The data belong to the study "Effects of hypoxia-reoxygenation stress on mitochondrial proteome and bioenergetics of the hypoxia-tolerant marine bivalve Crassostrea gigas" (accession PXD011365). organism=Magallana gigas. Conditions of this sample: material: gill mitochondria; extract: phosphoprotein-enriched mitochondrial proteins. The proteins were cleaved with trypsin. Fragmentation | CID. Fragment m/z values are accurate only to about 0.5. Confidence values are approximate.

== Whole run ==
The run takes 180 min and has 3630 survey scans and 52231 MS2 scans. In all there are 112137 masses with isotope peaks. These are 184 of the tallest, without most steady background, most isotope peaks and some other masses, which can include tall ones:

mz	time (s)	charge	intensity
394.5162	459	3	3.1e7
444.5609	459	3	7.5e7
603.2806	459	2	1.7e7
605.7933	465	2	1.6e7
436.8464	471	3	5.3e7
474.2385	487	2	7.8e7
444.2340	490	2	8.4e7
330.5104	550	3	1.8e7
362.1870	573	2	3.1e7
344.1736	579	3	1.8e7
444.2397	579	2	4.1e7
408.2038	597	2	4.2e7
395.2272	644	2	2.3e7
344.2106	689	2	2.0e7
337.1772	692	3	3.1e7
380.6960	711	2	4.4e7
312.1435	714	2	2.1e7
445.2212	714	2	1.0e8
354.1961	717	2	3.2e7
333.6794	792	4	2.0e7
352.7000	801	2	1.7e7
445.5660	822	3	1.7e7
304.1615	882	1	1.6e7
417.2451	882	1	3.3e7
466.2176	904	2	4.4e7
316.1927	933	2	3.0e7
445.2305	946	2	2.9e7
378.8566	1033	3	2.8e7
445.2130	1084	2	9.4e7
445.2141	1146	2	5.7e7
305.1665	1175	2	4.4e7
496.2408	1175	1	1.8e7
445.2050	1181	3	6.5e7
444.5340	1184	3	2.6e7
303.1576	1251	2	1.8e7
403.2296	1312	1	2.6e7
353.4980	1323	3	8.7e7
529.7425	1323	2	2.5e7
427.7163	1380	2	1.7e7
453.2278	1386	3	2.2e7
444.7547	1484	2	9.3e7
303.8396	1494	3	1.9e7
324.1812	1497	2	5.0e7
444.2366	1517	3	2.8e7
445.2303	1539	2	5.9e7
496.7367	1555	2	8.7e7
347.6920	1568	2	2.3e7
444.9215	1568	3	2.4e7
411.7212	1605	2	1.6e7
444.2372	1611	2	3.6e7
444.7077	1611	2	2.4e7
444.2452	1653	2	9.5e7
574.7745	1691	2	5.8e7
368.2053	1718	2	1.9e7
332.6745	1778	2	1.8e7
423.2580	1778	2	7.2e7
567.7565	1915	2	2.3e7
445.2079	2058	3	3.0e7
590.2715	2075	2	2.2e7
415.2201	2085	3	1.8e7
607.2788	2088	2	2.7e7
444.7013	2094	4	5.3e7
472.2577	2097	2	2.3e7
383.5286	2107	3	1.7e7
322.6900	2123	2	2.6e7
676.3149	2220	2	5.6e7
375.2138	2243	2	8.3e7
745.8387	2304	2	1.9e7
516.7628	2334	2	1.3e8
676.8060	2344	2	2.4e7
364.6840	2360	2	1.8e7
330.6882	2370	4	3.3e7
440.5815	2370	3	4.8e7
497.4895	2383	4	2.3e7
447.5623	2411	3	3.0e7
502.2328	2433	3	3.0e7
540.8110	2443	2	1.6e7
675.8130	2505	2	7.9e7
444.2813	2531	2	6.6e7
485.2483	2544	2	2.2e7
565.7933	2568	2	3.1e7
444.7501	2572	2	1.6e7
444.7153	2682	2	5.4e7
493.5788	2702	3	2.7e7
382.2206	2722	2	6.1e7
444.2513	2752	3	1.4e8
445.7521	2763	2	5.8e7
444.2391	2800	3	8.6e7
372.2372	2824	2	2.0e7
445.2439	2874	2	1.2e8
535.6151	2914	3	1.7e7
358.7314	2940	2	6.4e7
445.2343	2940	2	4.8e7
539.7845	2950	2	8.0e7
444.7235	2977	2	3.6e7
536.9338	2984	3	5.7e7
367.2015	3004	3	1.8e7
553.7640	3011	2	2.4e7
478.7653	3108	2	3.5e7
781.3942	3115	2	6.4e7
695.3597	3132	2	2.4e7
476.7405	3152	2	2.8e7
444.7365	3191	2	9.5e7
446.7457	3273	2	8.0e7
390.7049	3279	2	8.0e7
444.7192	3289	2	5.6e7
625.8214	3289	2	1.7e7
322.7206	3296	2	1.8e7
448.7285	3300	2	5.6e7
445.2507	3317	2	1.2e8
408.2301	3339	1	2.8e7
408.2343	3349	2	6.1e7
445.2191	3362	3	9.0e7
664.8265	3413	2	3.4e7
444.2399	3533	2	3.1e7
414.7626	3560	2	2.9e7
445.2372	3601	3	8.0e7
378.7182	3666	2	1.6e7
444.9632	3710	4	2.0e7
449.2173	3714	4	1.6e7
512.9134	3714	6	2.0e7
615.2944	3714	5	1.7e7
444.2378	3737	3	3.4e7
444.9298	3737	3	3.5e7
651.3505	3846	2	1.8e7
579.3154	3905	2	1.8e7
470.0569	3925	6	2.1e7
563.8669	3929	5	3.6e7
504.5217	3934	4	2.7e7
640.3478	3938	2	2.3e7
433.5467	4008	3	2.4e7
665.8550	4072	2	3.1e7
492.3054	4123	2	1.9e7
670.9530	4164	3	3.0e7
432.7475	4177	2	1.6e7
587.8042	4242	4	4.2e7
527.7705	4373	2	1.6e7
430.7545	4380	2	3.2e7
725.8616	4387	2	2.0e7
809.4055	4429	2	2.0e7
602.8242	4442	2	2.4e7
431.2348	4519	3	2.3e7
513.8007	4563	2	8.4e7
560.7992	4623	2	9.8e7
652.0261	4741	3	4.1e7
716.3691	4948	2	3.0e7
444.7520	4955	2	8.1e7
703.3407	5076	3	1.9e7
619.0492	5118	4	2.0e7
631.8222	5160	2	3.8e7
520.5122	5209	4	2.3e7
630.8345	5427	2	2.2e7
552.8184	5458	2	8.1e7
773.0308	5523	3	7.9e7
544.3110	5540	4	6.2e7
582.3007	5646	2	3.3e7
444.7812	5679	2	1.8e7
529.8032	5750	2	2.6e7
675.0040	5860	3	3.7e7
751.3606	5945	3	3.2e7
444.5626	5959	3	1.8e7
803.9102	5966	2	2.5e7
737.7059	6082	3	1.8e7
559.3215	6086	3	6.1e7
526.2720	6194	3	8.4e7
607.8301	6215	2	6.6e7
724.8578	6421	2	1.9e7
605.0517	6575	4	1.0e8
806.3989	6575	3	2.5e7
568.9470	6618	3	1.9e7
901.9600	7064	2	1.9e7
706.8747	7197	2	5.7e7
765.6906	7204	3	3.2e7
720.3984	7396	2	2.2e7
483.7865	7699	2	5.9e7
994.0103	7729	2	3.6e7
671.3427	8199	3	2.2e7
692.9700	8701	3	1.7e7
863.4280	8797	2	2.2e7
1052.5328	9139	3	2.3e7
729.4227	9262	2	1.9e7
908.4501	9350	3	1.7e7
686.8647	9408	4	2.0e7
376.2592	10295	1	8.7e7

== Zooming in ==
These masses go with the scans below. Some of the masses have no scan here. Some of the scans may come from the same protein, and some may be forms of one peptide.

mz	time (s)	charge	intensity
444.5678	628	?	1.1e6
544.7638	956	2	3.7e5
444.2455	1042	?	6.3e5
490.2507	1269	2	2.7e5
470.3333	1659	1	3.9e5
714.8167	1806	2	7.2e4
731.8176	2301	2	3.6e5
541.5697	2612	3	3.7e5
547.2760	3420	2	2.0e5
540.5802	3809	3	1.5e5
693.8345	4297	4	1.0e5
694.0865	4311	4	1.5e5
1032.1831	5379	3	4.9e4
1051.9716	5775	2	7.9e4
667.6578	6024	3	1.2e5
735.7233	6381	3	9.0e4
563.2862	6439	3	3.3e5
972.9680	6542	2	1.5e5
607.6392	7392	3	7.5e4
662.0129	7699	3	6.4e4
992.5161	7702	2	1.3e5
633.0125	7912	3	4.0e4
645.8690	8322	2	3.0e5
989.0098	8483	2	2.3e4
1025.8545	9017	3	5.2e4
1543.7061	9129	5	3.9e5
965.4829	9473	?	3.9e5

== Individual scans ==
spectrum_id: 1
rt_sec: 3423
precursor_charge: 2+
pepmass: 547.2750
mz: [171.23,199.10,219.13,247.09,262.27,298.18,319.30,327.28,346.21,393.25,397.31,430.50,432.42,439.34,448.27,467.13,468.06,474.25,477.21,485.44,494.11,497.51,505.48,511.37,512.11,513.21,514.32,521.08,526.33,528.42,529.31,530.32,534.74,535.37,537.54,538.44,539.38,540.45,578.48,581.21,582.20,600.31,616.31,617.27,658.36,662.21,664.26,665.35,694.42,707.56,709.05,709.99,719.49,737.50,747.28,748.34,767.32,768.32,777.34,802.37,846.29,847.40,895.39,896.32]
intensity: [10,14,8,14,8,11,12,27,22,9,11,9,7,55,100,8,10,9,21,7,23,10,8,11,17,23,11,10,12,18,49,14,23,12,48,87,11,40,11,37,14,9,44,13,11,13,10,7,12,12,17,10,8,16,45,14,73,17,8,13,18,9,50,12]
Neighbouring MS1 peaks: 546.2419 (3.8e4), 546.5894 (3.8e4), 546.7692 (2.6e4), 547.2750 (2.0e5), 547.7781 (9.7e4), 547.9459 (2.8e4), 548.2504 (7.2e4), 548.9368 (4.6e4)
Assigned peaks: 393.25 -> y3 +MSR, 494.11 -> y4 +T, 581.21 -> y5 +S, 767.32 -> y6 +W, 895.39 -> y7 +Q, 448.27 -> y7²⁺, 199.10 -> b2 +VV, 327.28 -> b3 +Q, 513.21 -> b4 +W, 600.31 -> b5 +S, 477.21 -> y4-NH3, 538.44 -> precursor-H2O²⁺, 582.20 -> y5 isotope, 768.32 -> y6 isotope, 896.32 -> y7 isotope
Putative peptide: VVQWSTMSR - very strong
Source protein: 39S ribosomal protein L13, mitochondrial (A0A8W8LWV4, Magallana gigas)

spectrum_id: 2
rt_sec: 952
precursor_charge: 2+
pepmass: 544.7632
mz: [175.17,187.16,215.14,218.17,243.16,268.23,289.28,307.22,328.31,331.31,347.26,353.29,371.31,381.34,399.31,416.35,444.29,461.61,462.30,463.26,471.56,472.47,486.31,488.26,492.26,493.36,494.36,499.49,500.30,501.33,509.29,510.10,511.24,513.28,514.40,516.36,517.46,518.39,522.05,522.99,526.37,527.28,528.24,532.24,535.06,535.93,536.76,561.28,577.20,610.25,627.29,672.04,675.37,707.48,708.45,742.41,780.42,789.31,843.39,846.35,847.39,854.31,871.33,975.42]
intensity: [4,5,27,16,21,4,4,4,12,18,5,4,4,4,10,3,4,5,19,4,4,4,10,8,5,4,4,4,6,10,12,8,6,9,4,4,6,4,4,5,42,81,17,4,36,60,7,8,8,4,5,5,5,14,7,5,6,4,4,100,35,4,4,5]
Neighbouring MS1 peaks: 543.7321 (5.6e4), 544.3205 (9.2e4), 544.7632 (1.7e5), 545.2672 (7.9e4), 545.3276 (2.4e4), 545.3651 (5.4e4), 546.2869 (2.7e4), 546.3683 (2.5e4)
Assigned peaks: 218.17 -> y2 +AK, 347.26 -> y3 +E, 462.30 -> y4 +D, 561.28 -> y5 +V, 675.37 -> y6 +N, 789.31 -> y7 +N, 846.35 -> y8 +G, 975.42 -> y9 +E, 488.26 -> y9²⁺, 243.16 -> b2 +LE, 627.29 -> b6, 742.41 -> b7 +D, 871.33 -> b8 +E, 444.29 -> y4-H2O, 610.25 -> b6-NH3, 854.31 -> b8-NH3, 215.14 -> a2, 500.30 -> a5, 843.39 -> a8, 535.93 -> precursor-H2O²⁺, 463.26 -> y4 isotope, 847.39 -> y8 isotope
Putative peptide: LEGNNVDEAK - very strong
Source protein: Succinate--CoA ligase [GDP-forming] subunit beta, mitochondrial (A0A8W8LVV8, Magallana gigas)

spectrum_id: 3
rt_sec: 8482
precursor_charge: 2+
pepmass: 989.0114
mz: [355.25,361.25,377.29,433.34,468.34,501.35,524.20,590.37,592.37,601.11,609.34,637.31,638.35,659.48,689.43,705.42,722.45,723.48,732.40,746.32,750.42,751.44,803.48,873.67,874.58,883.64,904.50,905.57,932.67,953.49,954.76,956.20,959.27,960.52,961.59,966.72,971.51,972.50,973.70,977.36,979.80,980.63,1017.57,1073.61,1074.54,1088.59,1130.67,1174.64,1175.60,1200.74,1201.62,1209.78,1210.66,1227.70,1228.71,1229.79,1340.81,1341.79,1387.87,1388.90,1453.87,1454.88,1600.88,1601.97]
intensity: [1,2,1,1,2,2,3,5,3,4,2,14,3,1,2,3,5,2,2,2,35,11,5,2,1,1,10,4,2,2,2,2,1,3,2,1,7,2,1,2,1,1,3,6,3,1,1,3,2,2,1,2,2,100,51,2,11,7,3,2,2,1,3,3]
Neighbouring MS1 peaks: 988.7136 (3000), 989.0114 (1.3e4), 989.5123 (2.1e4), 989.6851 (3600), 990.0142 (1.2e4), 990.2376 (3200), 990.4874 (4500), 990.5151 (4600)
Assigned peaks: 590.37 -> y5, 689.43 -> y6 +V, 803.48 -> y7 +N, 904.50 -> y8 +T, 1017.57 -> y9 +L, 1227.70 -> y11 +PL, 1340.81 -> y12 +I, 524.20 -> b4, 637.31 -> b5 +L, 750.42 -> b6 +I, 960.52 -> b8 +PL, 1073.61 -> b9 +L, 1174.64 -> b10 +T, 1387.87 -> b12 +NV, 1600.88 -> b14 +NV, 732.40 -> b6-H2O, 722.45 -> a6, 638.35 -> b5 isotope, 751.44 -> b6 isotope, 905.57 -> y8 isotope, 961.59 -> b8 isotope, 1074.54 -> b9 isotope, 1175.60 -> b10 isotope, 1228.71 -> y11 isotope, 1341.79 -> y12 isotope, 1388.90 -> b12 isotope, 1601.97 -> b14 isotope
Putative peptide: C[Carbamidomethyl]AEYLIPLLTNVNVSDR - very strong
Source protein: Serine/threonine-protein phosphatase 6 regulatory ankyrin repeat subunit A (CGI_10012572, K1QNR3, Magallana gigas)

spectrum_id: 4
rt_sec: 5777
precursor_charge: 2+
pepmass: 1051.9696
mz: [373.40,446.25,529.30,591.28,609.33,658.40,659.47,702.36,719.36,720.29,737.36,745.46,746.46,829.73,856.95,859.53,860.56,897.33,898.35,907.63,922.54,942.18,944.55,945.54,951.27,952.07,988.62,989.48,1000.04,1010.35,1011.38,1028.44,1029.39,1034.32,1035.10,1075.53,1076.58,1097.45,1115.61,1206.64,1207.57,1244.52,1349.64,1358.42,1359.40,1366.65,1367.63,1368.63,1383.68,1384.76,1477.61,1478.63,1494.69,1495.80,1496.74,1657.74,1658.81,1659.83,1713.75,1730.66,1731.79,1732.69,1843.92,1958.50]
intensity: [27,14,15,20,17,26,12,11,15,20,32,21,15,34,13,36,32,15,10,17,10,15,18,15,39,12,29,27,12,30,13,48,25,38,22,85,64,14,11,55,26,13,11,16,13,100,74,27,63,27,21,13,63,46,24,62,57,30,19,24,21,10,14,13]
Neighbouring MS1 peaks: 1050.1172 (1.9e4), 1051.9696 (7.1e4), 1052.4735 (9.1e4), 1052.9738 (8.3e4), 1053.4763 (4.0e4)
Assigned peaks: 373.40 -> y3 +LLK, 658.40 -> y6 +EGV, 745.46 -> y7 +S, 859.53 -> y8 +N, 988.62 -> y9 +E, 1075.53 -> y10 +S, 1206.64 -> y11 +M, 1366.65 -> y12 +C[Carbamidomethyl], 1494.69 -> y13 +Q, 1657.74 -> y14 +Y, 829.73 -> y14²⁺, 907.63 -> y16²⁺ +GV, 951.27 -> y17²⁺ +S, 446.25 -> b5, 609.33 -> b6 +Y, 737.36 -> b7 +Q, 897.33 -> b8 +C[Carbamidomethyl], 1028.44 -> b9 +M, 1244.52 -> b11 +SE, 1358.42 -> b12 +N, 1730.66 -> b16, 1843.92 -> b17 +L, 1349.64 -> y12-NH3, 1477.61 -> y13-NH3, 942.18 -> y17-H2O²⁺, 591.28 -> b6-H2O, 719.36 -> b7-H2O, 720.29 -> b7-NH3, 1010.35 -> b9-H2O, 1097.45 -> b10-H2O, 1713.75 -> b16-NH3, 529.30 -> y5 or y10-H2O²⁺, 659.47 -> y6 isotope, 898.35 -> b8 isotope, 1029.39 -> b9 isotope, 1076.58 -> y10 isotope, 1207.57 -> y11 isotope, 1359.40 -> b12 isotope, 1367.63 -> y12 isotope, 1478.63 -> y13-NH3 isotope, 1495.80 -> y13 isotope, 1658.81 -> y14 isotope, 1731.79 -> b16 isotope
Putative peptide: SDSGVYQC[Carbamidomethyl]MSENSEGVLLK - very strong
Source protein: Ig-like domain-containing protein (A0A8W8N9Q6, Magallana gigas)

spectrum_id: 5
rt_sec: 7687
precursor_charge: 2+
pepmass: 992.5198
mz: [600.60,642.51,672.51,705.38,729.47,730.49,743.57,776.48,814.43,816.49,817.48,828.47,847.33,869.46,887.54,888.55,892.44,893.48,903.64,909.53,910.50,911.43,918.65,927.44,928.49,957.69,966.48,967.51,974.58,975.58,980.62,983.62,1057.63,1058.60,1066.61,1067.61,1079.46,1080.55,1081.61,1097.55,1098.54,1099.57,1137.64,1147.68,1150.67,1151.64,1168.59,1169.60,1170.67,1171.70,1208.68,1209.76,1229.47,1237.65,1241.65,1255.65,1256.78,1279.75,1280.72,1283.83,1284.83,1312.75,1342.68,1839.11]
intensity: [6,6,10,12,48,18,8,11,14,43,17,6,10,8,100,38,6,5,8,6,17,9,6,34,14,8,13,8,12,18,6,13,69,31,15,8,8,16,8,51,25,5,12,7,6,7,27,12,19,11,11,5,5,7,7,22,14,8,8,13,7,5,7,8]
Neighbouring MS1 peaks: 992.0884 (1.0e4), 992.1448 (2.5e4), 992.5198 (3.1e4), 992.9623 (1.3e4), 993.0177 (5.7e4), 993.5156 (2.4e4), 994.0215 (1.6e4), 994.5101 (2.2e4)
Assigned peaks: 672.51 -> y6, 729.47 -> y7 +G, 816.49 -> y8 +S, 887.54 -> y9 +A, 1057.63 -> y11 +GI, 1170.67 -> y12 +L, 1283.83 -> y13 +L, 642.51 -> y13²⁺, 828.47 -> y16²⁺ +DQE, 814.43 -> b7, 927.44 -> b8 +L, 1097.55 -> b10 +GI, 1168.59 -> b11 +A, 1255.65 -> b12 +S, 1312.75 -> b13 +G, 869.46 -> y9-H2O, 909.53 -> b8-H2O, 910.50 -> b8-NH3, 966.48 -> b9-H2O, 1080.55 -> b10-NH3, 1150.67 -> b11-H2O, 1151.64 -> b11-NH3, 1237.65 -> b12-H2O, 730.49 -> y7 isotope, 817.48 -> y8 isotope, 888.55 -> y9 isotope, 911.43 -> b8-NH3 isotope, 928.49 -> b8 isotope, 1058.60 -> y11 isotope, 1081.61 -> b10-NH3 isotope, 1098.54 -> b10 isotope, 1169.60 -> b11 isotope, 1171.70 -> y12 isotope, 1256.78 -> b12 isotope, 1284.83 -> y13 isotope
Putative peptide: DVNDQELLGIASGPESVIK - strong
Source protein: VWFA domain-containing protein (A0A8W8KJ78, Magallana gigas)

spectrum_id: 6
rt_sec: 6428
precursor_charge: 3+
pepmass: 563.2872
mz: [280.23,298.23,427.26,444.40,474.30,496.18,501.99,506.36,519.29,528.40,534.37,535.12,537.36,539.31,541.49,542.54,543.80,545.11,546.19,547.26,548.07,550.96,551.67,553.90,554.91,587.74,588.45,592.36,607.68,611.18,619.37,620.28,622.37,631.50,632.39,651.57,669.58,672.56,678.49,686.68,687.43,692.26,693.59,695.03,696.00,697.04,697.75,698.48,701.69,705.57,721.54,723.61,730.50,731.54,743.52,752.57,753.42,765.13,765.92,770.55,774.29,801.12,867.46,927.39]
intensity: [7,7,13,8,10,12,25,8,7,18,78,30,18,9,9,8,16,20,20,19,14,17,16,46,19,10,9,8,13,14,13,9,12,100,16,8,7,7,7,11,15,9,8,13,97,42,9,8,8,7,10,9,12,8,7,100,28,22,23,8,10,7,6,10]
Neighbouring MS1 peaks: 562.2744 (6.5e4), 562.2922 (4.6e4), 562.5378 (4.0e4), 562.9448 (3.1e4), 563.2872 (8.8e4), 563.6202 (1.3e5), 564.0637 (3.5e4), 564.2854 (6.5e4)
Assigned peaks: 474.30 -> y4, 611.18 -> y5 +H, 774.29 -> y6 +Y, 444.40 -> y7²⁺ +L, 537.36 -> y8²⁺ +W, 587.74 -> y9²⁺ +T, 631.50 -> y10²⁺ +S, 696.00 -> y11²⁺ +E, 752.57 -> y12²⁺ +L, 801.12 -> y13²⁺ +P, 534.37 -> y13³⁺, 298.23 -> b3 +SPL, 427.26 -> b4 +E, 539.31 -> b9²⁺, 672.56 -> b11²⁺ +HE, 743.52 -> y12-H2O²⁺, 280.23 -> b3-H2O
Putative peptide: SPLESTWLYHEIGR - very strong
Source protein: Outer dynein arm-docking complex subunit 4 (A0A8W8L5T0, Magallana gigas)

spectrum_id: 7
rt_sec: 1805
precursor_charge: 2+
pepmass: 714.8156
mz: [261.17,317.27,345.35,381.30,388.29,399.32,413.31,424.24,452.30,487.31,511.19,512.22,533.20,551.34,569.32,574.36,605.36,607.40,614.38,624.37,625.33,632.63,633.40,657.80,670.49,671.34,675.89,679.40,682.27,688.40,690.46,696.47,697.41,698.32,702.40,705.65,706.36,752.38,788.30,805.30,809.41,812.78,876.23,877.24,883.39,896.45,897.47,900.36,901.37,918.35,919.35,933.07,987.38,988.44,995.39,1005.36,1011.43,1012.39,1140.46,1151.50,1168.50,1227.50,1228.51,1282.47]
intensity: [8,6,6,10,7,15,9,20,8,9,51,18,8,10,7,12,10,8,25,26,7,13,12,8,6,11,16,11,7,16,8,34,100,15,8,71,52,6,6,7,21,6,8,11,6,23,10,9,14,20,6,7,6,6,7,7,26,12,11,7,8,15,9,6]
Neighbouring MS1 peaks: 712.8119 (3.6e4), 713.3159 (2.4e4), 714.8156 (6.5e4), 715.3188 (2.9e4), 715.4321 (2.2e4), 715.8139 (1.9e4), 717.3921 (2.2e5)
Assigned peaks: 424.24 -> y3 +YNK, 511.19 -> y4 +S, 624.37 -> y5 +L, 752.38 -> y6 +Q, 809.41 -> y7 +G, 896.45 -> y8 +S, 1011.43 -> y9 +D, 1140.46 -> y10 +E, 1227.50 -> y11 +S, 614.38 -> y11²⁺, 671.34 -> y12²⁺ +N, 533.20 -> b5, 805.30 -> b8 +SGQ, 918.35 -> b9 +L, 1005.36 -> b10 +S, 1168.50 -> b11 +Y, 1282.47 -> b12 +N, 605.36 -> y11-H2O²⁺, 788.30 -> b8-NH3, 900.36 -> b9-H2O, 901.37 -> b9-NH3, 987.38 -> b10-H2O, 988.44 -> b10-NH3, 1151.50 -> b11-NH3, 705.65 -> precursor-H2O²⁺, 512.22 -> y4 isotope, 625.33 -> y5 isotope, 897.47 -> y8 isotope, 919.35 -> b9 isotope, 1012.39 -> y9 isotope, 1228.51 -> y11 isotope
Putative peptide: SNSEDSGQLSYNK - very strong
Source protein: glutamate carboxypeptidase II (A0A8W8I032, Magallana gigas)

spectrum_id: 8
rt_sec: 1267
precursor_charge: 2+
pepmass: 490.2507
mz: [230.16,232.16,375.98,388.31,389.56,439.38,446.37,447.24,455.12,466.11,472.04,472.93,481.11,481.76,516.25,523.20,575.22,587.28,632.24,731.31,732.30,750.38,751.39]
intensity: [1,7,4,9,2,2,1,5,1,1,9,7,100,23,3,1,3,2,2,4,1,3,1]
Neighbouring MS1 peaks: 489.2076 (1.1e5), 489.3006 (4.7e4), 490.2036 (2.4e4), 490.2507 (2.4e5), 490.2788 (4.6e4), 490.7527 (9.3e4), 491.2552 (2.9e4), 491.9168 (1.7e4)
Assigned peaks: 232.16 -> y2 +GR, 388.31 -> y4 +GV, 516.25 -> y5 +Q, 750.38 -> y7 +YA, 230.16 -> b2 +QT, 447.24 -> b4-NH3, 575.22 -> b5-NH3, 632.24 -> b6-NH3, 731.31 -> b7-NH3, 481.11 -> precursor-H2O²⁺, 751.39 -> y7 isotope
Putative peptide: QTYAQGVGR - very strong
Source protein: Failed axon connections-like protein (CGI_10007880, K1PUW2, Magallana gigas)

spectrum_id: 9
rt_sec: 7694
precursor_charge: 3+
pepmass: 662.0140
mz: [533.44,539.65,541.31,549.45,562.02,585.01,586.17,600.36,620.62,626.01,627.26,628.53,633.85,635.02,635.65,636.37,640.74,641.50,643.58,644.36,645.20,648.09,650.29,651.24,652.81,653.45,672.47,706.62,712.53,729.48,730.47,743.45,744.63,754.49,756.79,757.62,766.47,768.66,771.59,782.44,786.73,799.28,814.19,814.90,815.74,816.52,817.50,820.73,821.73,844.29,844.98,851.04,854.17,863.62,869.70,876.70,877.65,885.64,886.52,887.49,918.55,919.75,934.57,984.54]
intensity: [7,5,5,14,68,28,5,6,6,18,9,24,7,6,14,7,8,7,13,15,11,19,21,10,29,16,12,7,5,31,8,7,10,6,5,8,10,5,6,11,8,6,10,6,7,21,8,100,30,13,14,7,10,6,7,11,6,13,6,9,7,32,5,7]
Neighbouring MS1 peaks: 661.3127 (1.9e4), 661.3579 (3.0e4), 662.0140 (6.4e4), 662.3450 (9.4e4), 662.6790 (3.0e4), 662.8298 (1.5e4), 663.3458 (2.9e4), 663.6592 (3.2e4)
Same neutral mass as scan 5, in a different charge state and at about the same time. Shared peaks include scan 5's y6, y7, y8 and y9.
Assigned peaks: 672.47 -> y6, 729.48 -> y7 +G, 816.52 -> y8 +S, 887.49 -> y9 +A, 885.64 -> y17²⁺, 984.54 -> b9, 549.45 -> b10²⁺ +I, 585.01 -> b11²⁺ +A, 628.53 -> b12²⁺ +S, 919.75 -> b18²⁺, 730.47 -> y7 isotope, 817.50 -> y8 isotope
Putative peptide: DVNDQELLGIASGPESVIK - strong
Source protein: VWFA domain-containing protein (A0A8W8KJ78, Magallana gigas)

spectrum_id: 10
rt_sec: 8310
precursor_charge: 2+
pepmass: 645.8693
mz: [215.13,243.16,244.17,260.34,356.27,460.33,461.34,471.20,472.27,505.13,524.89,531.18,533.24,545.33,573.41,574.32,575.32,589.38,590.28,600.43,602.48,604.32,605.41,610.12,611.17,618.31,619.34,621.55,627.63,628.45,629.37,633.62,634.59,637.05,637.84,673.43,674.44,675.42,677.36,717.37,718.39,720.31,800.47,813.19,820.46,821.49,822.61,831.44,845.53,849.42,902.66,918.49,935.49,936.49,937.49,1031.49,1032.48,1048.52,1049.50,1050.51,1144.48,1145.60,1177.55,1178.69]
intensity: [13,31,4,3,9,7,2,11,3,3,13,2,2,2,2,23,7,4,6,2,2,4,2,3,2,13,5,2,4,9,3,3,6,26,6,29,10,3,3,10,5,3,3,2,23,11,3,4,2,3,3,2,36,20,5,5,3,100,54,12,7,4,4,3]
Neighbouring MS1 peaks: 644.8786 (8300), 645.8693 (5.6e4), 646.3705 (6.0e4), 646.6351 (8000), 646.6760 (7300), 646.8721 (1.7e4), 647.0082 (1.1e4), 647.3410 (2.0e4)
Assigned peaks: 460.33 -> y4, 574.32 -> y5 +N, 673.43 -> y6 +V, 820.46 -> y7 +F, 935.49 -> y8 +D, 1048.52 -> y9 +L, 524.89 -> y9²⁺, 1177.55 -> y10 +E, 589.38 -> y10²⁺, 243.16 -> b2 +IE, 471.20 -> b4 +LD, 618.31 -> b5 +F, 717.37 -> b6 +V, 831.44 -> b7 +N, 1031.49 -> b9 +SL, 1144.48 -> b10 +I, 215.13 -> a2, 590.28 -> a5, 356.27 -> b3 or y3-NH3, 637.05 -> precursor-H2O²⁺, 461.34 -> y4 isotope, 472.27 -> b4 isotope, 575.32 -> y5 isotope, 619.34 -> b5 isotope, 674.44 -> y6 isotope, 718.39 -> b6 isotope, 821.49 -> y7 isotope, 936.49 -> y8 isotope, 1032.48 -> b9 isotope, 1049.50 -> y9 isotope, 1145.60 -> b10 isotope, 1178.69 -> y10 isotope
Putative peptide: IELDFVNSLIK - very strong
Source protein: VWFA domain-containing protein (A0A8W8KJ78, Magallana gigas)

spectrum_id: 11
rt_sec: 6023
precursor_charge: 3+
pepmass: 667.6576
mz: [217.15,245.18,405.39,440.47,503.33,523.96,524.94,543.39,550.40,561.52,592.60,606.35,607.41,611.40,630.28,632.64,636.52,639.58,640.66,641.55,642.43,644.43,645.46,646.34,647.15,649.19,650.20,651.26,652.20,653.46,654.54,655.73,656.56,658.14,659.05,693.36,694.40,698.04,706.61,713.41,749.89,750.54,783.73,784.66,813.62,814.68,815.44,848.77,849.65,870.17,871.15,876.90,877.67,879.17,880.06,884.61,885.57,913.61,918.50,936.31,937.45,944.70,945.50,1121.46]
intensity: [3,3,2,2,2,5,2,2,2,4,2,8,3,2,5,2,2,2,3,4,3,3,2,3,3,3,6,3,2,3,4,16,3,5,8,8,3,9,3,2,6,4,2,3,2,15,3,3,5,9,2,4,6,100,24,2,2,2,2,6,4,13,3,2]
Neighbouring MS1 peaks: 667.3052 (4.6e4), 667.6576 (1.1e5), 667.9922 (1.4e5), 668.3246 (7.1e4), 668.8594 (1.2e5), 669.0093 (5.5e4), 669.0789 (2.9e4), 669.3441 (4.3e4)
Assigned peaks: 749.89 -> y14²⁺, 814.68 -> y15²⁺ +E, 879.17 -> y16²⁺ +E, 944.70 -> y17²⁺ +M, 245.18 -> b2 +IM, 217.15 -> a2, 870.17 -> y16-H2O²⁺ or y8
Putative peptide: IMEESDLEAIGITSAEHR - strong
Source protein: Ankyrin repeat and sterile alpha motif domain-containing protein 1B (A0A8W8NG89, Magallana gigas)

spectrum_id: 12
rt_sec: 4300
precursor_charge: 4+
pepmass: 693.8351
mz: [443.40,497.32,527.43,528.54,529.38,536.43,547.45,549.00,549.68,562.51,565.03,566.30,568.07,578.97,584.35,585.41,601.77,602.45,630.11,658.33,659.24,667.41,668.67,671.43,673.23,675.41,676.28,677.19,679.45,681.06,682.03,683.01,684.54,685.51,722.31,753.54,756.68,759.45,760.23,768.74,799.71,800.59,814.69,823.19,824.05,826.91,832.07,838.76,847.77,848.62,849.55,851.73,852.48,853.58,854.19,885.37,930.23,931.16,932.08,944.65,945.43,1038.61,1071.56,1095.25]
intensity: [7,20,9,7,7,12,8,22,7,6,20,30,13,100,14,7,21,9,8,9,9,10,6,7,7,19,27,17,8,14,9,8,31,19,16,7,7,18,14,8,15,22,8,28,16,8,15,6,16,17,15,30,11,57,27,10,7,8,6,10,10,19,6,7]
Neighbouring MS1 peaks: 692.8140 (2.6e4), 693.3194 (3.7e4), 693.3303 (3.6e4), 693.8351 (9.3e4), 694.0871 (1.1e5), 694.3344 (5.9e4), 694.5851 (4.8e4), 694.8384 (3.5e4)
Assigned peaks: 497.32 -> y4, 584.35 -> y5 +S, 823.19 -> y15²⁺, 851.73 -> y16²⁺ +G, 944.65 -> y17²⁺ +W, 853.58 -> y23³⁺, 885.37 -> b8, 443.40 -> b8²⁺, 1071.56 -> b9 +W, 536.43 -> b9²⁺, 565.03 -> b10²⁺ +G, 1038.61 -> b19²⁺, 1095.25 -> b20²⁺ +L, 566.30 -> y5-H2O, 679.45 -> y6-H2O, 585.41 -> y5 isotope
Putative peptide: TITRPNDSWGPNDGSDKYALSPPQR - strong
Source protein: Transporter (A0A8W8KEG0, Magallana gigas)

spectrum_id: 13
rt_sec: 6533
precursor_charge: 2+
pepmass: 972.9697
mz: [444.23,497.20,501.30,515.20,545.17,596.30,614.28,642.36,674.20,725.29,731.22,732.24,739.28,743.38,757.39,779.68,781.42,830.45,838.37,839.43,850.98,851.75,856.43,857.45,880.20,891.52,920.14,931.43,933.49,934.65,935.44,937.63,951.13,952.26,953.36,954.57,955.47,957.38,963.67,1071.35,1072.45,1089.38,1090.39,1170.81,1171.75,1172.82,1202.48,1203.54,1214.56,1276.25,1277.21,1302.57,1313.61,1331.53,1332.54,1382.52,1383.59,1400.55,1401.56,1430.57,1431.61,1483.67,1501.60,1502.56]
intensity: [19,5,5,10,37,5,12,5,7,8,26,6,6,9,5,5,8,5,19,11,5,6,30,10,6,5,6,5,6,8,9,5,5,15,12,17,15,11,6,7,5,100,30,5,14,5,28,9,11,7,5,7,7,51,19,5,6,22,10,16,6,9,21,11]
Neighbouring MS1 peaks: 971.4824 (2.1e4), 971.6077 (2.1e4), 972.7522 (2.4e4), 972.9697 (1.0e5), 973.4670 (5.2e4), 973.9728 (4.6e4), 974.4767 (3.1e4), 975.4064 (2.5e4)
Assigned peaks: 444.23 -> y4, 545.17 -> y5 +T, 674.20 -> y6 +E, 731.22 -> y7 +G, 1089.38 -> y10 +NPF, 1202.48 -> y11 +I, 1331.53 -> y12 +E, 1430.57 -> y13 +V, 830.45 -> y15²⁺ +TQ, 515.20 -> b5, 614.28 -> b6 +V, 743.38 -> b7 +E, 856.43 -> b8 +I, 1214.56 -> b11 +NPF, 1400.55 -> b13 +GE, 1501.60 -> b14 +T, 957.38 -> y9-H2O, 1071.35 -> y10-H2O, 1313.61 -> y12-H2O, 497.20 -> b5-H2O, 596.30 -> b6-H2O, 725.29 -> b7-H2O, 838.37 -> b8-H2O, 1382.52 -> b13-H2O, 1383.59 -> b13-NH3, 1483.67 -> b14-H2O, 732.24 -> y7 isotope, 839.43 -> b8-H2O isotope, 857.45 -> b8 isotope, 1090.39 -> y10 isotope, 1203.54 -> y11 isotope, 1332.54 -> y12 isotope, 1401.56 -> b13 isotope, 1431.61 -> y13 isotope, 1502.56 -> b14 isotope
Putative peptide: VDATQVEINPFGETPDGR - very strong
Source protein: Succinate--CoA ligase [GDP-forming] subunit beta, mitochondrial (A0A8W8LVV8, Magallana gigas)

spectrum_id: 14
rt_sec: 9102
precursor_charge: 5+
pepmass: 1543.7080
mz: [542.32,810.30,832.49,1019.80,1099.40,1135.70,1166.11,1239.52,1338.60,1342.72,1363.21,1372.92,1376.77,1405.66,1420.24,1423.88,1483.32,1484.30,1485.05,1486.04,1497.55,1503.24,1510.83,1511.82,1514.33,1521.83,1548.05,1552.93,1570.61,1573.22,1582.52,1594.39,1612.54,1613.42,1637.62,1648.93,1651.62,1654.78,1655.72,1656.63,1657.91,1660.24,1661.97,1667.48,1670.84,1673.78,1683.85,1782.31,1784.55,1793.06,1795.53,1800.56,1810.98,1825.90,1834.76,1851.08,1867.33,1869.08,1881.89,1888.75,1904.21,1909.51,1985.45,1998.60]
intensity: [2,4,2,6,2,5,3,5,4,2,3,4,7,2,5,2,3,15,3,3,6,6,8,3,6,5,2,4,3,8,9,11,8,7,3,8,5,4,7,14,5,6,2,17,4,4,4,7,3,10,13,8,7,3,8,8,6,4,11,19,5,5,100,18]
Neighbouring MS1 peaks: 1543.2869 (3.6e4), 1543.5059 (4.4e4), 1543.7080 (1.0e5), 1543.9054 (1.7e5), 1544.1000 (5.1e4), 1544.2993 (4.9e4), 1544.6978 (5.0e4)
Assigned peaks: no assignments
Putative peptide: unassigned

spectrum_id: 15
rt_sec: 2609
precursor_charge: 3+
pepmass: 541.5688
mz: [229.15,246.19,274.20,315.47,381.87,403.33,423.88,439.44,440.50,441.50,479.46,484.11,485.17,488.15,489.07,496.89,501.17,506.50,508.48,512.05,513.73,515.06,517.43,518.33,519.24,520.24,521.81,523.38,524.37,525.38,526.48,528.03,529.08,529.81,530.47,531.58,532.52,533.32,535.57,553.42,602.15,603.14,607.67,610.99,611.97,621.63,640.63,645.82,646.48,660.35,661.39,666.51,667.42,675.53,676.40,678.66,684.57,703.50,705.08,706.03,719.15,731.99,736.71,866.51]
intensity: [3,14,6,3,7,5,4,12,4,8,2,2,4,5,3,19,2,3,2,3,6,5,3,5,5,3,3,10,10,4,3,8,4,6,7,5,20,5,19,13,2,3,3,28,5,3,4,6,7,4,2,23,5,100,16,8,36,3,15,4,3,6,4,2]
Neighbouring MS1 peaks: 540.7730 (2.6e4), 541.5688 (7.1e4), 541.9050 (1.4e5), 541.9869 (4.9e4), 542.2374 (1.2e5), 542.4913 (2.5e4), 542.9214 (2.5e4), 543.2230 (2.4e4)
Assigned peaks: 519.24 -> y4, 439.44 -> y7²⁺ +DDQ, 496.89 -> y8²⁺ +D, 553.42 -> y9²⁺ +I, 610.99 -> y10²⁺ +D, 675.53 -> y11²⁺ +E, 274.20 -> b2 +C[Carbamidomethyl]L, 518.33 -> b4 +ED, 666.51 -> y11-H2O²⁺, 246.19 -> a2, 535.57 -> precursor-H2O³⁺
Putative peptide: C[Carbamidomethyl]LEDIDDDQSKER - very strong
Source protein: Outer dynein arm-docking complex subunit 4 (A0A8W8L5T0, Magallana gigas)

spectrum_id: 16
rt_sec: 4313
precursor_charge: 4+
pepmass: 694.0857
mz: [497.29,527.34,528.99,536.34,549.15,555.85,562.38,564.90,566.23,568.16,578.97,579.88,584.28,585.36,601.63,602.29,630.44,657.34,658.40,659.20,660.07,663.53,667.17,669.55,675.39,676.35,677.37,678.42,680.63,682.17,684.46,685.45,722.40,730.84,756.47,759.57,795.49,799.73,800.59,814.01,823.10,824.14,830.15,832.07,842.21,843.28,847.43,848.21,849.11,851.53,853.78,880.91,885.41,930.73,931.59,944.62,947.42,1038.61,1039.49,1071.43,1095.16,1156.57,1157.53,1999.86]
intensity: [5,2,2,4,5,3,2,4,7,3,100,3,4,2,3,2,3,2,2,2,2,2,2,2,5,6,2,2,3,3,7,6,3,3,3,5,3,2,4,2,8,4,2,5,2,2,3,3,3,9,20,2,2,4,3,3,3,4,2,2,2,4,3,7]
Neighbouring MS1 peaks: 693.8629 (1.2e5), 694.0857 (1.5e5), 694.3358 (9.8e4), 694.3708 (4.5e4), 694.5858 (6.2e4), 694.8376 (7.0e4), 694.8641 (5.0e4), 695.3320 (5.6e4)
Assigned peaks: 497.29 -> y4, 584.28 -> y5 +S, 823.10 -> y15²⁺, 549.15 -> y15³⁺, 851.53 -> y16²⁺ +G, 568.16 -> y16³⁺, 944.62 -> y17²⁺ +W, 853.78 -> y23³⁺, 885.41 -> b8, 1071.43 -> b9 +W, 536.34 -> b9²⁺, 564.90 -> b10²⁺ +G, 756.47 -> b14²⁺, 1038.61 -> b19²⁺, 566.23 -> y5-H2O, 1156.57 -> y10-H2O
Putative peptide: TITRPNDSWGPNDGSDKYALSPPQR with an M+1 precursor - moderate or TITRPNDSWGPN[Deamidated]DGSDKYALSPPQR - very weak
Source protein: Transporter (A0A8W8KEG0, Magallana gigas)

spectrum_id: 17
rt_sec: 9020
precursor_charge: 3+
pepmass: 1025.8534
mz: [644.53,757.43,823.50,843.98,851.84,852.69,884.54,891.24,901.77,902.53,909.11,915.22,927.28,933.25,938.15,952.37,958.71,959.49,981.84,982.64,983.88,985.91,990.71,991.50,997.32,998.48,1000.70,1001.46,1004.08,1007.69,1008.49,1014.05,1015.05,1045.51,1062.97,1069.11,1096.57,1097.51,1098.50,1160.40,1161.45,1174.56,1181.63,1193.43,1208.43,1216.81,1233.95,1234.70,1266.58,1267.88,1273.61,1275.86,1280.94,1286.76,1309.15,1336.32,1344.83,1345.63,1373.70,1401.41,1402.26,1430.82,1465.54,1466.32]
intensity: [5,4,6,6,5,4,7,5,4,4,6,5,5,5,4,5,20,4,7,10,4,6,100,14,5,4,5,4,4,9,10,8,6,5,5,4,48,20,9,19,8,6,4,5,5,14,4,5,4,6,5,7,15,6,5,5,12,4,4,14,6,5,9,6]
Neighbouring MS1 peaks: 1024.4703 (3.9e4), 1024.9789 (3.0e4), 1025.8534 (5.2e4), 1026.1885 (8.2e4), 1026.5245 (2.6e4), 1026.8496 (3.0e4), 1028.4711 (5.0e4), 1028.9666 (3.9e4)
Assigned peaks: 757.43 -> y6, 1373.70 -> y11, 1430.82 -> y12 +G, 990.71 -> y17²⁺, 997.32 -> b8, 1096.57 -> b9 +V, 823.50 -> b14²⁺, 909.11 -> b16²⁺ +GN, 958.71 -> b17²⁺ +V, 1216.81 -> b21²⁺, 1280.94 -> b22²⁺ +Q, 1344.83 -> b23²⁺ +Q, 1401.41 -> b24²⁺ +I, 1465.54 -> b25²⁺ +Q, 998.48 -> b8 isotope, 1097.51 -> b9 isotope
Putative peptide: LHIYPDEEVPPEIIGNVC[Carbamidomethyl]DQIQQIQK - very strong
Source protein: 39S ribosomal protein L13, mitochondrial (A0A8W8LWV4, Magallana gigas)

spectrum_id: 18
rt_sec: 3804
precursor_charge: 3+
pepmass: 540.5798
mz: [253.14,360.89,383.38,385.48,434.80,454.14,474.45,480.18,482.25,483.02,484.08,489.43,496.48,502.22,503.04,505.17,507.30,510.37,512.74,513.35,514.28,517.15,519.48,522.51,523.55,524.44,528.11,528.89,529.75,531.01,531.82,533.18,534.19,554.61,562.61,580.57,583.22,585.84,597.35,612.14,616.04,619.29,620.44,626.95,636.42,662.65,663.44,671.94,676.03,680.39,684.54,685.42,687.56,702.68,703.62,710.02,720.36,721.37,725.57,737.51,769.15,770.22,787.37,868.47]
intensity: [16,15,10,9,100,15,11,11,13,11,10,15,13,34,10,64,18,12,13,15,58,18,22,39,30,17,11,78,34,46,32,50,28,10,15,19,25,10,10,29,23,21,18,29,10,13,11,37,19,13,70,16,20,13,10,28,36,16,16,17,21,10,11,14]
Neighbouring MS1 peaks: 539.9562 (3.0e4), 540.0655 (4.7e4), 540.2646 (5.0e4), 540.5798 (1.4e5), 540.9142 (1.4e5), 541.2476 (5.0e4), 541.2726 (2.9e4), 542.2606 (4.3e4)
Assigned peaks: 583.22 -> y5, 720.36 -> y6 +H, 626.95 -> y11²⁺, 684.54 -> y12²⁺ +D, 502.22 -> y13³⁺ +H, 253.14 -> b2 +DH, 787.37 -> b7, 519.48 -> b9²⁺ +LH, 636.42 -> b11²⁺ +YA, 671.94 -> b12²⁺ +A, 737.51 -> b13²⁺ +M, 721.37 -> y6 isotope
Putative peptide: DHDGFNTLHYAAMK - very strong
Source protein: Serine/threonine-protein phosphatase 6 regulatory ankyrin repeat subunit A (CGI_10012572, K1QNR3, Magallana gigas)

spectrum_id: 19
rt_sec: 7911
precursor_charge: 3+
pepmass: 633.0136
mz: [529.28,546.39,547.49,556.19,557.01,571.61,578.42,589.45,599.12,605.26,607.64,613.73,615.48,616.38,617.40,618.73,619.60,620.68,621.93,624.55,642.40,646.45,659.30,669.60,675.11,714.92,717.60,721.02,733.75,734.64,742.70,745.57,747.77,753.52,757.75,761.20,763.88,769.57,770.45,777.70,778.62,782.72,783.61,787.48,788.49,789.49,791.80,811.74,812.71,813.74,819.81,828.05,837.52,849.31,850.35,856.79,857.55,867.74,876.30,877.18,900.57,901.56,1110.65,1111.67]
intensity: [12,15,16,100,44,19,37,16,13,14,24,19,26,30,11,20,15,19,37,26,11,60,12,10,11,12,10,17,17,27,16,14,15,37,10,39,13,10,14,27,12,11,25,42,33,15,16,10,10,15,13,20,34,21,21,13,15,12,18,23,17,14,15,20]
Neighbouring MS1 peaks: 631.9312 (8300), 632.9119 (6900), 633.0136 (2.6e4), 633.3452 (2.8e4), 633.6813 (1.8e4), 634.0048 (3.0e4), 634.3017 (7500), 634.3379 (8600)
Assigned peaks: 787.48 -> y7, 900.57 -> y8 +L, 777.70 -> y14²⁺, 659.30 -> b7, 734.64 -> b14²⁺, 556.19 -> y10²⁺ or b11²⁺, 770.45 -> y7-NH3 or b8-NH3, 1110.65 -> y10 or b11
Putative peptide: [Carbamidomethyl]-GSAAAMLQPLLDNQIGLK - very weak or GSAAAM[Carbamidomethyl]LQPLLDNQIGLK - very weak
Localization is not certain.
Source protein: Proteasome subunit beta (A0A8W8L850, Magallana gigas), if the peptide is right

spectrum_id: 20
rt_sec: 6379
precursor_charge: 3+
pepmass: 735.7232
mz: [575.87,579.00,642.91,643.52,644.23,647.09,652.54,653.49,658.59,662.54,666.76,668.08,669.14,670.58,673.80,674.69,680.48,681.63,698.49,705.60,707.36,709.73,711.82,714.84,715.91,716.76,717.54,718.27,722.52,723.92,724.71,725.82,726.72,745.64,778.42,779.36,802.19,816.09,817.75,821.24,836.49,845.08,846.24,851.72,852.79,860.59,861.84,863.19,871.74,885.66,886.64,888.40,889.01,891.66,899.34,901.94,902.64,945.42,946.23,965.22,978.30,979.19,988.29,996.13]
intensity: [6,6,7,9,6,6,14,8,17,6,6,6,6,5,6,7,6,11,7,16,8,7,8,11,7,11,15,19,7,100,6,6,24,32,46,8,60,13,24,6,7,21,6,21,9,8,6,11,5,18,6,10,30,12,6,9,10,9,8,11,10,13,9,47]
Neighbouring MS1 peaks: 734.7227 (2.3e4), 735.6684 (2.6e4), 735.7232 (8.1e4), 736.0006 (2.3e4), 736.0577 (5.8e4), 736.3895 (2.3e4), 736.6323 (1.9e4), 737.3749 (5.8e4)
Assigned peaks: 681.63 -> y12²⁺, 745.64 -> y14²⁺ +GA, 802.19 -> y15²⁺ +L, 851.72 -> y16²⁺ +V, 901.94 -> y17²⁺ +T, 945.42 -> y18²⁺ +S, 996.13 -> y19²⁺ +T, 816.09 -> b16²⁺
Putative peptide: LTTSTVLGAC[Propionamide]GFHGDVLTLTK - moderate
Source protein: Proteasome subunit beta (A0A8W8L850, Magallana gigas), if the peptide is right

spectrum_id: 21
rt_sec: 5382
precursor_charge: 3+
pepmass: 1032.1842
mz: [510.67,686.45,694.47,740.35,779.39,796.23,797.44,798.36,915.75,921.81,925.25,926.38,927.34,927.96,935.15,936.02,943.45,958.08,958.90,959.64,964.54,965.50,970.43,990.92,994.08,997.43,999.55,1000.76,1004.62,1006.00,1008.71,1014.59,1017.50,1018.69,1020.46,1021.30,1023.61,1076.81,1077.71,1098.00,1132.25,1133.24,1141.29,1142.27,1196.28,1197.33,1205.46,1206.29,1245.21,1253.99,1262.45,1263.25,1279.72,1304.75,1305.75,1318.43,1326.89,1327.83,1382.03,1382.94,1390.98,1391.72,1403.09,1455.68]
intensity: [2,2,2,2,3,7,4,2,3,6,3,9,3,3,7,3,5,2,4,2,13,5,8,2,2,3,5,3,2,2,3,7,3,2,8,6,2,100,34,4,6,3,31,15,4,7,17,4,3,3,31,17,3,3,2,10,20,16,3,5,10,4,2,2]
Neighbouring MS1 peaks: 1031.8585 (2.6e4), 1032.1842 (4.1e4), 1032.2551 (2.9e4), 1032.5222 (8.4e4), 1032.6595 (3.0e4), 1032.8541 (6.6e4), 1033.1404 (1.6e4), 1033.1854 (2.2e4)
Assigned peaks: 1020.46 -> y9, 935.15 -> y16²⁺, 1076.81 -> y19²⁺ +PSV, 1141.29 -> y20²⁺ +E, 1205.46 -> y21²⁺ +Q, 1262.45 -> y22²⁺ +N, 1326.89 -> y23²⁺ +E, 1390.98 -> y24²⁺ +Q, 970.43 -> y25³⁺ +Q, 686.45 -> b6, 943.45 -> b8 +QE, 926.38 -> b8-NH3 or y16-H2O²⁺, 1021.30 -> y9 isotope
Putative peptide: VSQQENQEPSVYDTLVEQPTRPVPTPR - strong
Source protein: Ankyrin repeat and sterile alpha motif domain-containing protein 1B (A0A8W8NG89, Magallana gigas)

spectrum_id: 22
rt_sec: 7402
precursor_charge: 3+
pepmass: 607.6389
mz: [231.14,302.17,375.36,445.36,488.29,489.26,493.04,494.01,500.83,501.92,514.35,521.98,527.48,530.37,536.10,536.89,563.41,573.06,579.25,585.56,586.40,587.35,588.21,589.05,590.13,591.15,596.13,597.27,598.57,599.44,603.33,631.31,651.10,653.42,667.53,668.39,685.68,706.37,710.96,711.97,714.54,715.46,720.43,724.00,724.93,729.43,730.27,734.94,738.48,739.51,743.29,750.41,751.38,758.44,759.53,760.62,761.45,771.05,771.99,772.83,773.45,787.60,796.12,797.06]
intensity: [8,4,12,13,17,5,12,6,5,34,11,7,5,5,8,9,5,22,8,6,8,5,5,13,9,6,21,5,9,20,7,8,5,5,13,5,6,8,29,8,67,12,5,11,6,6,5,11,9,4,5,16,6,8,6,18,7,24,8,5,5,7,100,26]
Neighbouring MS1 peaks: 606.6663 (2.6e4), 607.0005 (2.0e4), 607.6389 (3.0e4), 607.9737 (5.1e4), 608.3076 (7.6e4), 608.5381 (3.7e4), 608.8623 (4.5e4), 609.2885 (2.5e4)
Assigned peaks: 375.36 -> y3 +AER, 488.29 -> y4 +L, 603.33 -> y5 +D, 750.41 -> y6 +F, 589.05 -> y10²⁺, 653.42 -> y11²⁺ +E, 710.96 -> y12²⁺ +D, 760.62 -> y13²⁺ +V, 796.12 -> y14²⁺ +A, 231.14 -> b2 +TE, 302.17 -> b3 +A, 758.44 -> b7, 500.83 -> b9²⁺ +KN, 667.53 -> b12²⁺ +AFD, 724.00 -> b13²⁺ +L, 489.26 -> y4 isotope, 751.38 -> y6 isotope
Putative peptide: TEAVDELKNAFDLAER - very strong
Source protein: non-specific serine/threonine protein kinase (A0A8W8IPC4, Magallana gigas)

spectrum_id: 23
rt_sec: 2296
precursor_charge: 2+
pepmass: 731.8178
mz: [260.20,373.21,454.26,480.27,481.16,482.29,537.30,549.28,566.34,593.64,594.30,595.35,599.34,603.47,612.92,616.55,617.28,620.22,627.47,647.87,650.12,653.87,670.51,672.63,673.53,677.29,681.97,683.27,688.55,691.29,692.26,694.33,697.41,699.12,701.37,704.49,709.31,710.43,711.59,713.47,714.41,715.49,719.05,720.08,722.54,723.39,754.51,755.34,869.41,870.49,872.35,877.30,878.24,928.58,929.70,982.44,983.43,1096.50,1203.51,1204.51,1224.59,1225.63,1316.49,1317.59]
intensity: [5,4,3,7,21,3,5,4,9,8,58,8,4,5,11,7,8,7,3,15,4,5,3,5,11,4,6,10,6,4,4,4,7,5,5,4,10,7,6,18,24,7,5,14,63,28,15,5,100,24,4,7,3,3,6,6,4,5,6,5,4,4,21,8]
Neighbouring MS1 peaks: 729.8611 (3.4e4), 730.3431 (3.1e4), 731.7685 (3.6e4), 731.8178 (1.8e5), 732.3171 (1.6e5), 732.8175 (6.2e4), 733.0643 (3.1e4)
Assigned peaks: 480.27 -> y4, 594.30 -> y5 +N, 869.41 -> y7 +FQ, 1096.50 -> b8, 1316.49 -> b10 +YG, 595.35 -> y5 isotope, 870.49 -> y7 isotope, 1317.59 -> b10 isotope
Putative peptide: C[Carbamidomethyl]C[Carbamidomethyl]LC[Carbamidomethyl]FQNIYGK - strong or C[Carbamidomethyl]C[Carbamidomethyl]C[Carbamidomethyl]LFQNIYGK - very weak
The order of two neighbouring residues is in doubt.
Source protein: G-protein coupled receptors family 1 profile domain-containing protein (A0A8W8K583, Magallana gigas)

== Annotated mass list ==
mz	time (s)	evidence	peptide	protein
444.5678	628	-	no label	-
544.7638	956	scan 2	LEGNNVDEAK	Succinate--CoA ligase [GDP-forming] subunit beta, mitochondrial (A0A8W8LVV8)
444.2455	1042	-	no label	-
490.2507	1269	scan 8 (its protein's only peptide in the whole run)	QTYAQGVGR	Failed axon connections-like protein (K1PUW2) (rests on one peptide)
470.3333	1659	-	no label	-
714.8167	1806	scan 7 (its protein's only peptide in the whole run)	SNSEDSGQLSYNK	glutamate carboxypeptidase II (A0A8W8I032) (rests on one peptide)
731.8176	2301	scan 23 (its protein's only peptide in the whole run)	C[Carbamidomethyl]C[Carbamidomethyl]LC[Carbamidomethyl]FQNIYGK	G-protein coupled receptors family 1 profile domain-containing protein (A0A8W8K583) (rests on one peptide)
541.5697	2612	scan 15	C[Carbamidomethyl]LEDIDDDQSKER	Outer dynein arm-docking complex subunit 4 (A0A8W8L5T0)
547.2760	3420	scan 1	VVQWSTMSR	39S ribosomal protein L13, mitochondrial (A0A8W8LWV4)
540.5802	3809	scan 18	DHDGFNTLHYAAMK	Serine/threonine-protein phosphatase 6 regulatory ankyrin repeat subunit A (K1QNR3)
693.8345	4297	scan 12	TITRPNDSWGPNDGSDKYALSPPQR	Transporter (A0A8W8KEG0)
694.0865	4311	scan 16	TITRPNDSWGPNDGSDKYALSPPQR with an M+1 precursor (modification uncertain)	Transporter (A0A8W8KEG0)
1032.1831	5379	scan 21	VSQQENQEPSVYDTLVEQPTRPVPTPR	Ankyrin repeat and sterile alpha motif domain-containing protein 1B (A0A8W8NG89)
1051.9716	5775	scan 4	SDSGVYQC[Carbamidomethyl]MSENSEGVLLK	Ig-like domain-containing protein (A0A8W8N9Q6)
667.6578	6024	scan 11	IMEESDLEAIGITSAEHR	Ankyrin repeat and sterile alpha motif domain-containing protein 1B (A0A8W8NG89)
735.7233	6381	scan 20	LTTSTVLGAC[Propionamide]GFHGDVLTLTK (uncertain)	Proteasome subunit beta (A0A8W8L850), if the peptide is right
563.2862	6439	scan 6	SPLESTWLYHEIGR	Outer dynein arm-docking complex subunit 4 (A0A8W8L5T0)
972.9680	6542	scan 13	VDATQVEINPFGETPDGR	Succinate--CoA ligase [GDP-forming] subunit beta, mitochondrial (A0A8W8LVV8)
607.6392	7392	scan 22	TEAVDELKNAFDLAER	non-specific serine/threonine protein kinase (A0A8W8IPC4)
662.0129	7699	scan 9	DVNDQELLGIASGPESVIK	VWFA domain-containing protein (A0A8W8KJ78)
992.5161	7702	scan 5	DVNDQELLGIASGPESVIK	VWFA domain-containing protein (A0A8W8KJ78)
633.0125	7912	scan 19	[Carbamidomethyl]-GSAAAMLQPLLDNQIGLK (only a guess)	Proteasome subunit beta (A0A8W8L850), if the peptide is right
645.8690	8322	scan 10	IELDFVNSLIK	VWFA domain-containing protein (A0A8W8KJ78)
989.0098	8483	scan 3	C[Carbamidomethyl]AEYLIPLLTNVNVSDR	Serine/threonine-protein phosphatase 6 regulatory ankyrin repeat subunit A (K1QNR3)
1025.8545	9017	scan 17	LHIYPDEEVPPEIIGNVC[Carbamidomethyl]DQIQQIQK	39S ribosomal protein L13, mitochondrial (A0A8W8LWV4)
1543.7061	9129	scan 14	no label	-
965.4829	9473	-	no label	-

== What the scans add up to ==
- Scans 1 and 17: 2 peptides of 39S ribosomal protein L13, mitochondrial (A0A8W8LWV4, Magallana gigas). These scans cover residues 6-14 and 123-148 of its 193 residues.
- Scans 2 and 13: 2 peptides of Succinate--CoA ligase [GDP-forming] subunit beta, mitochondrial (A0A8W8LVV8, Magallana gigas). These scans cover residues 239-256 and 397-406 of its 436 residues.
- Scans 3 and 18: 2 peptides of Serine/threonine-protein phosphatase 6 regulatory ankyrin repeat subunit A (CGI_10012572, K1QNR3, Magallana gigas). These scans cover residues 119-135 and 502-515 of its 1032 residues.
- Scans 5, 9 and 10: 2 peptides of VWFA domain-containing protein (A0A8W8KJ78, Magallana gigas). These scans cover residues 180-198 and 261-271 of its 422 residues.
- Scans 6 and 15: 2 peptides of Outer dynein arm-docking complex subunit 4 (A0A8W8L5T0, Magallana gigas). These scans cover residues 282-294 and 397-410 of its 935 residues.
- Scans 11 and 21: 2 peptides of Ankyrin repeat and sterile alpha motif domain-containing protein 1B (A0A8W8NG89, Magallana gigas). These scans cover residues 290-316 and 1293-1310 of its 1663 residues.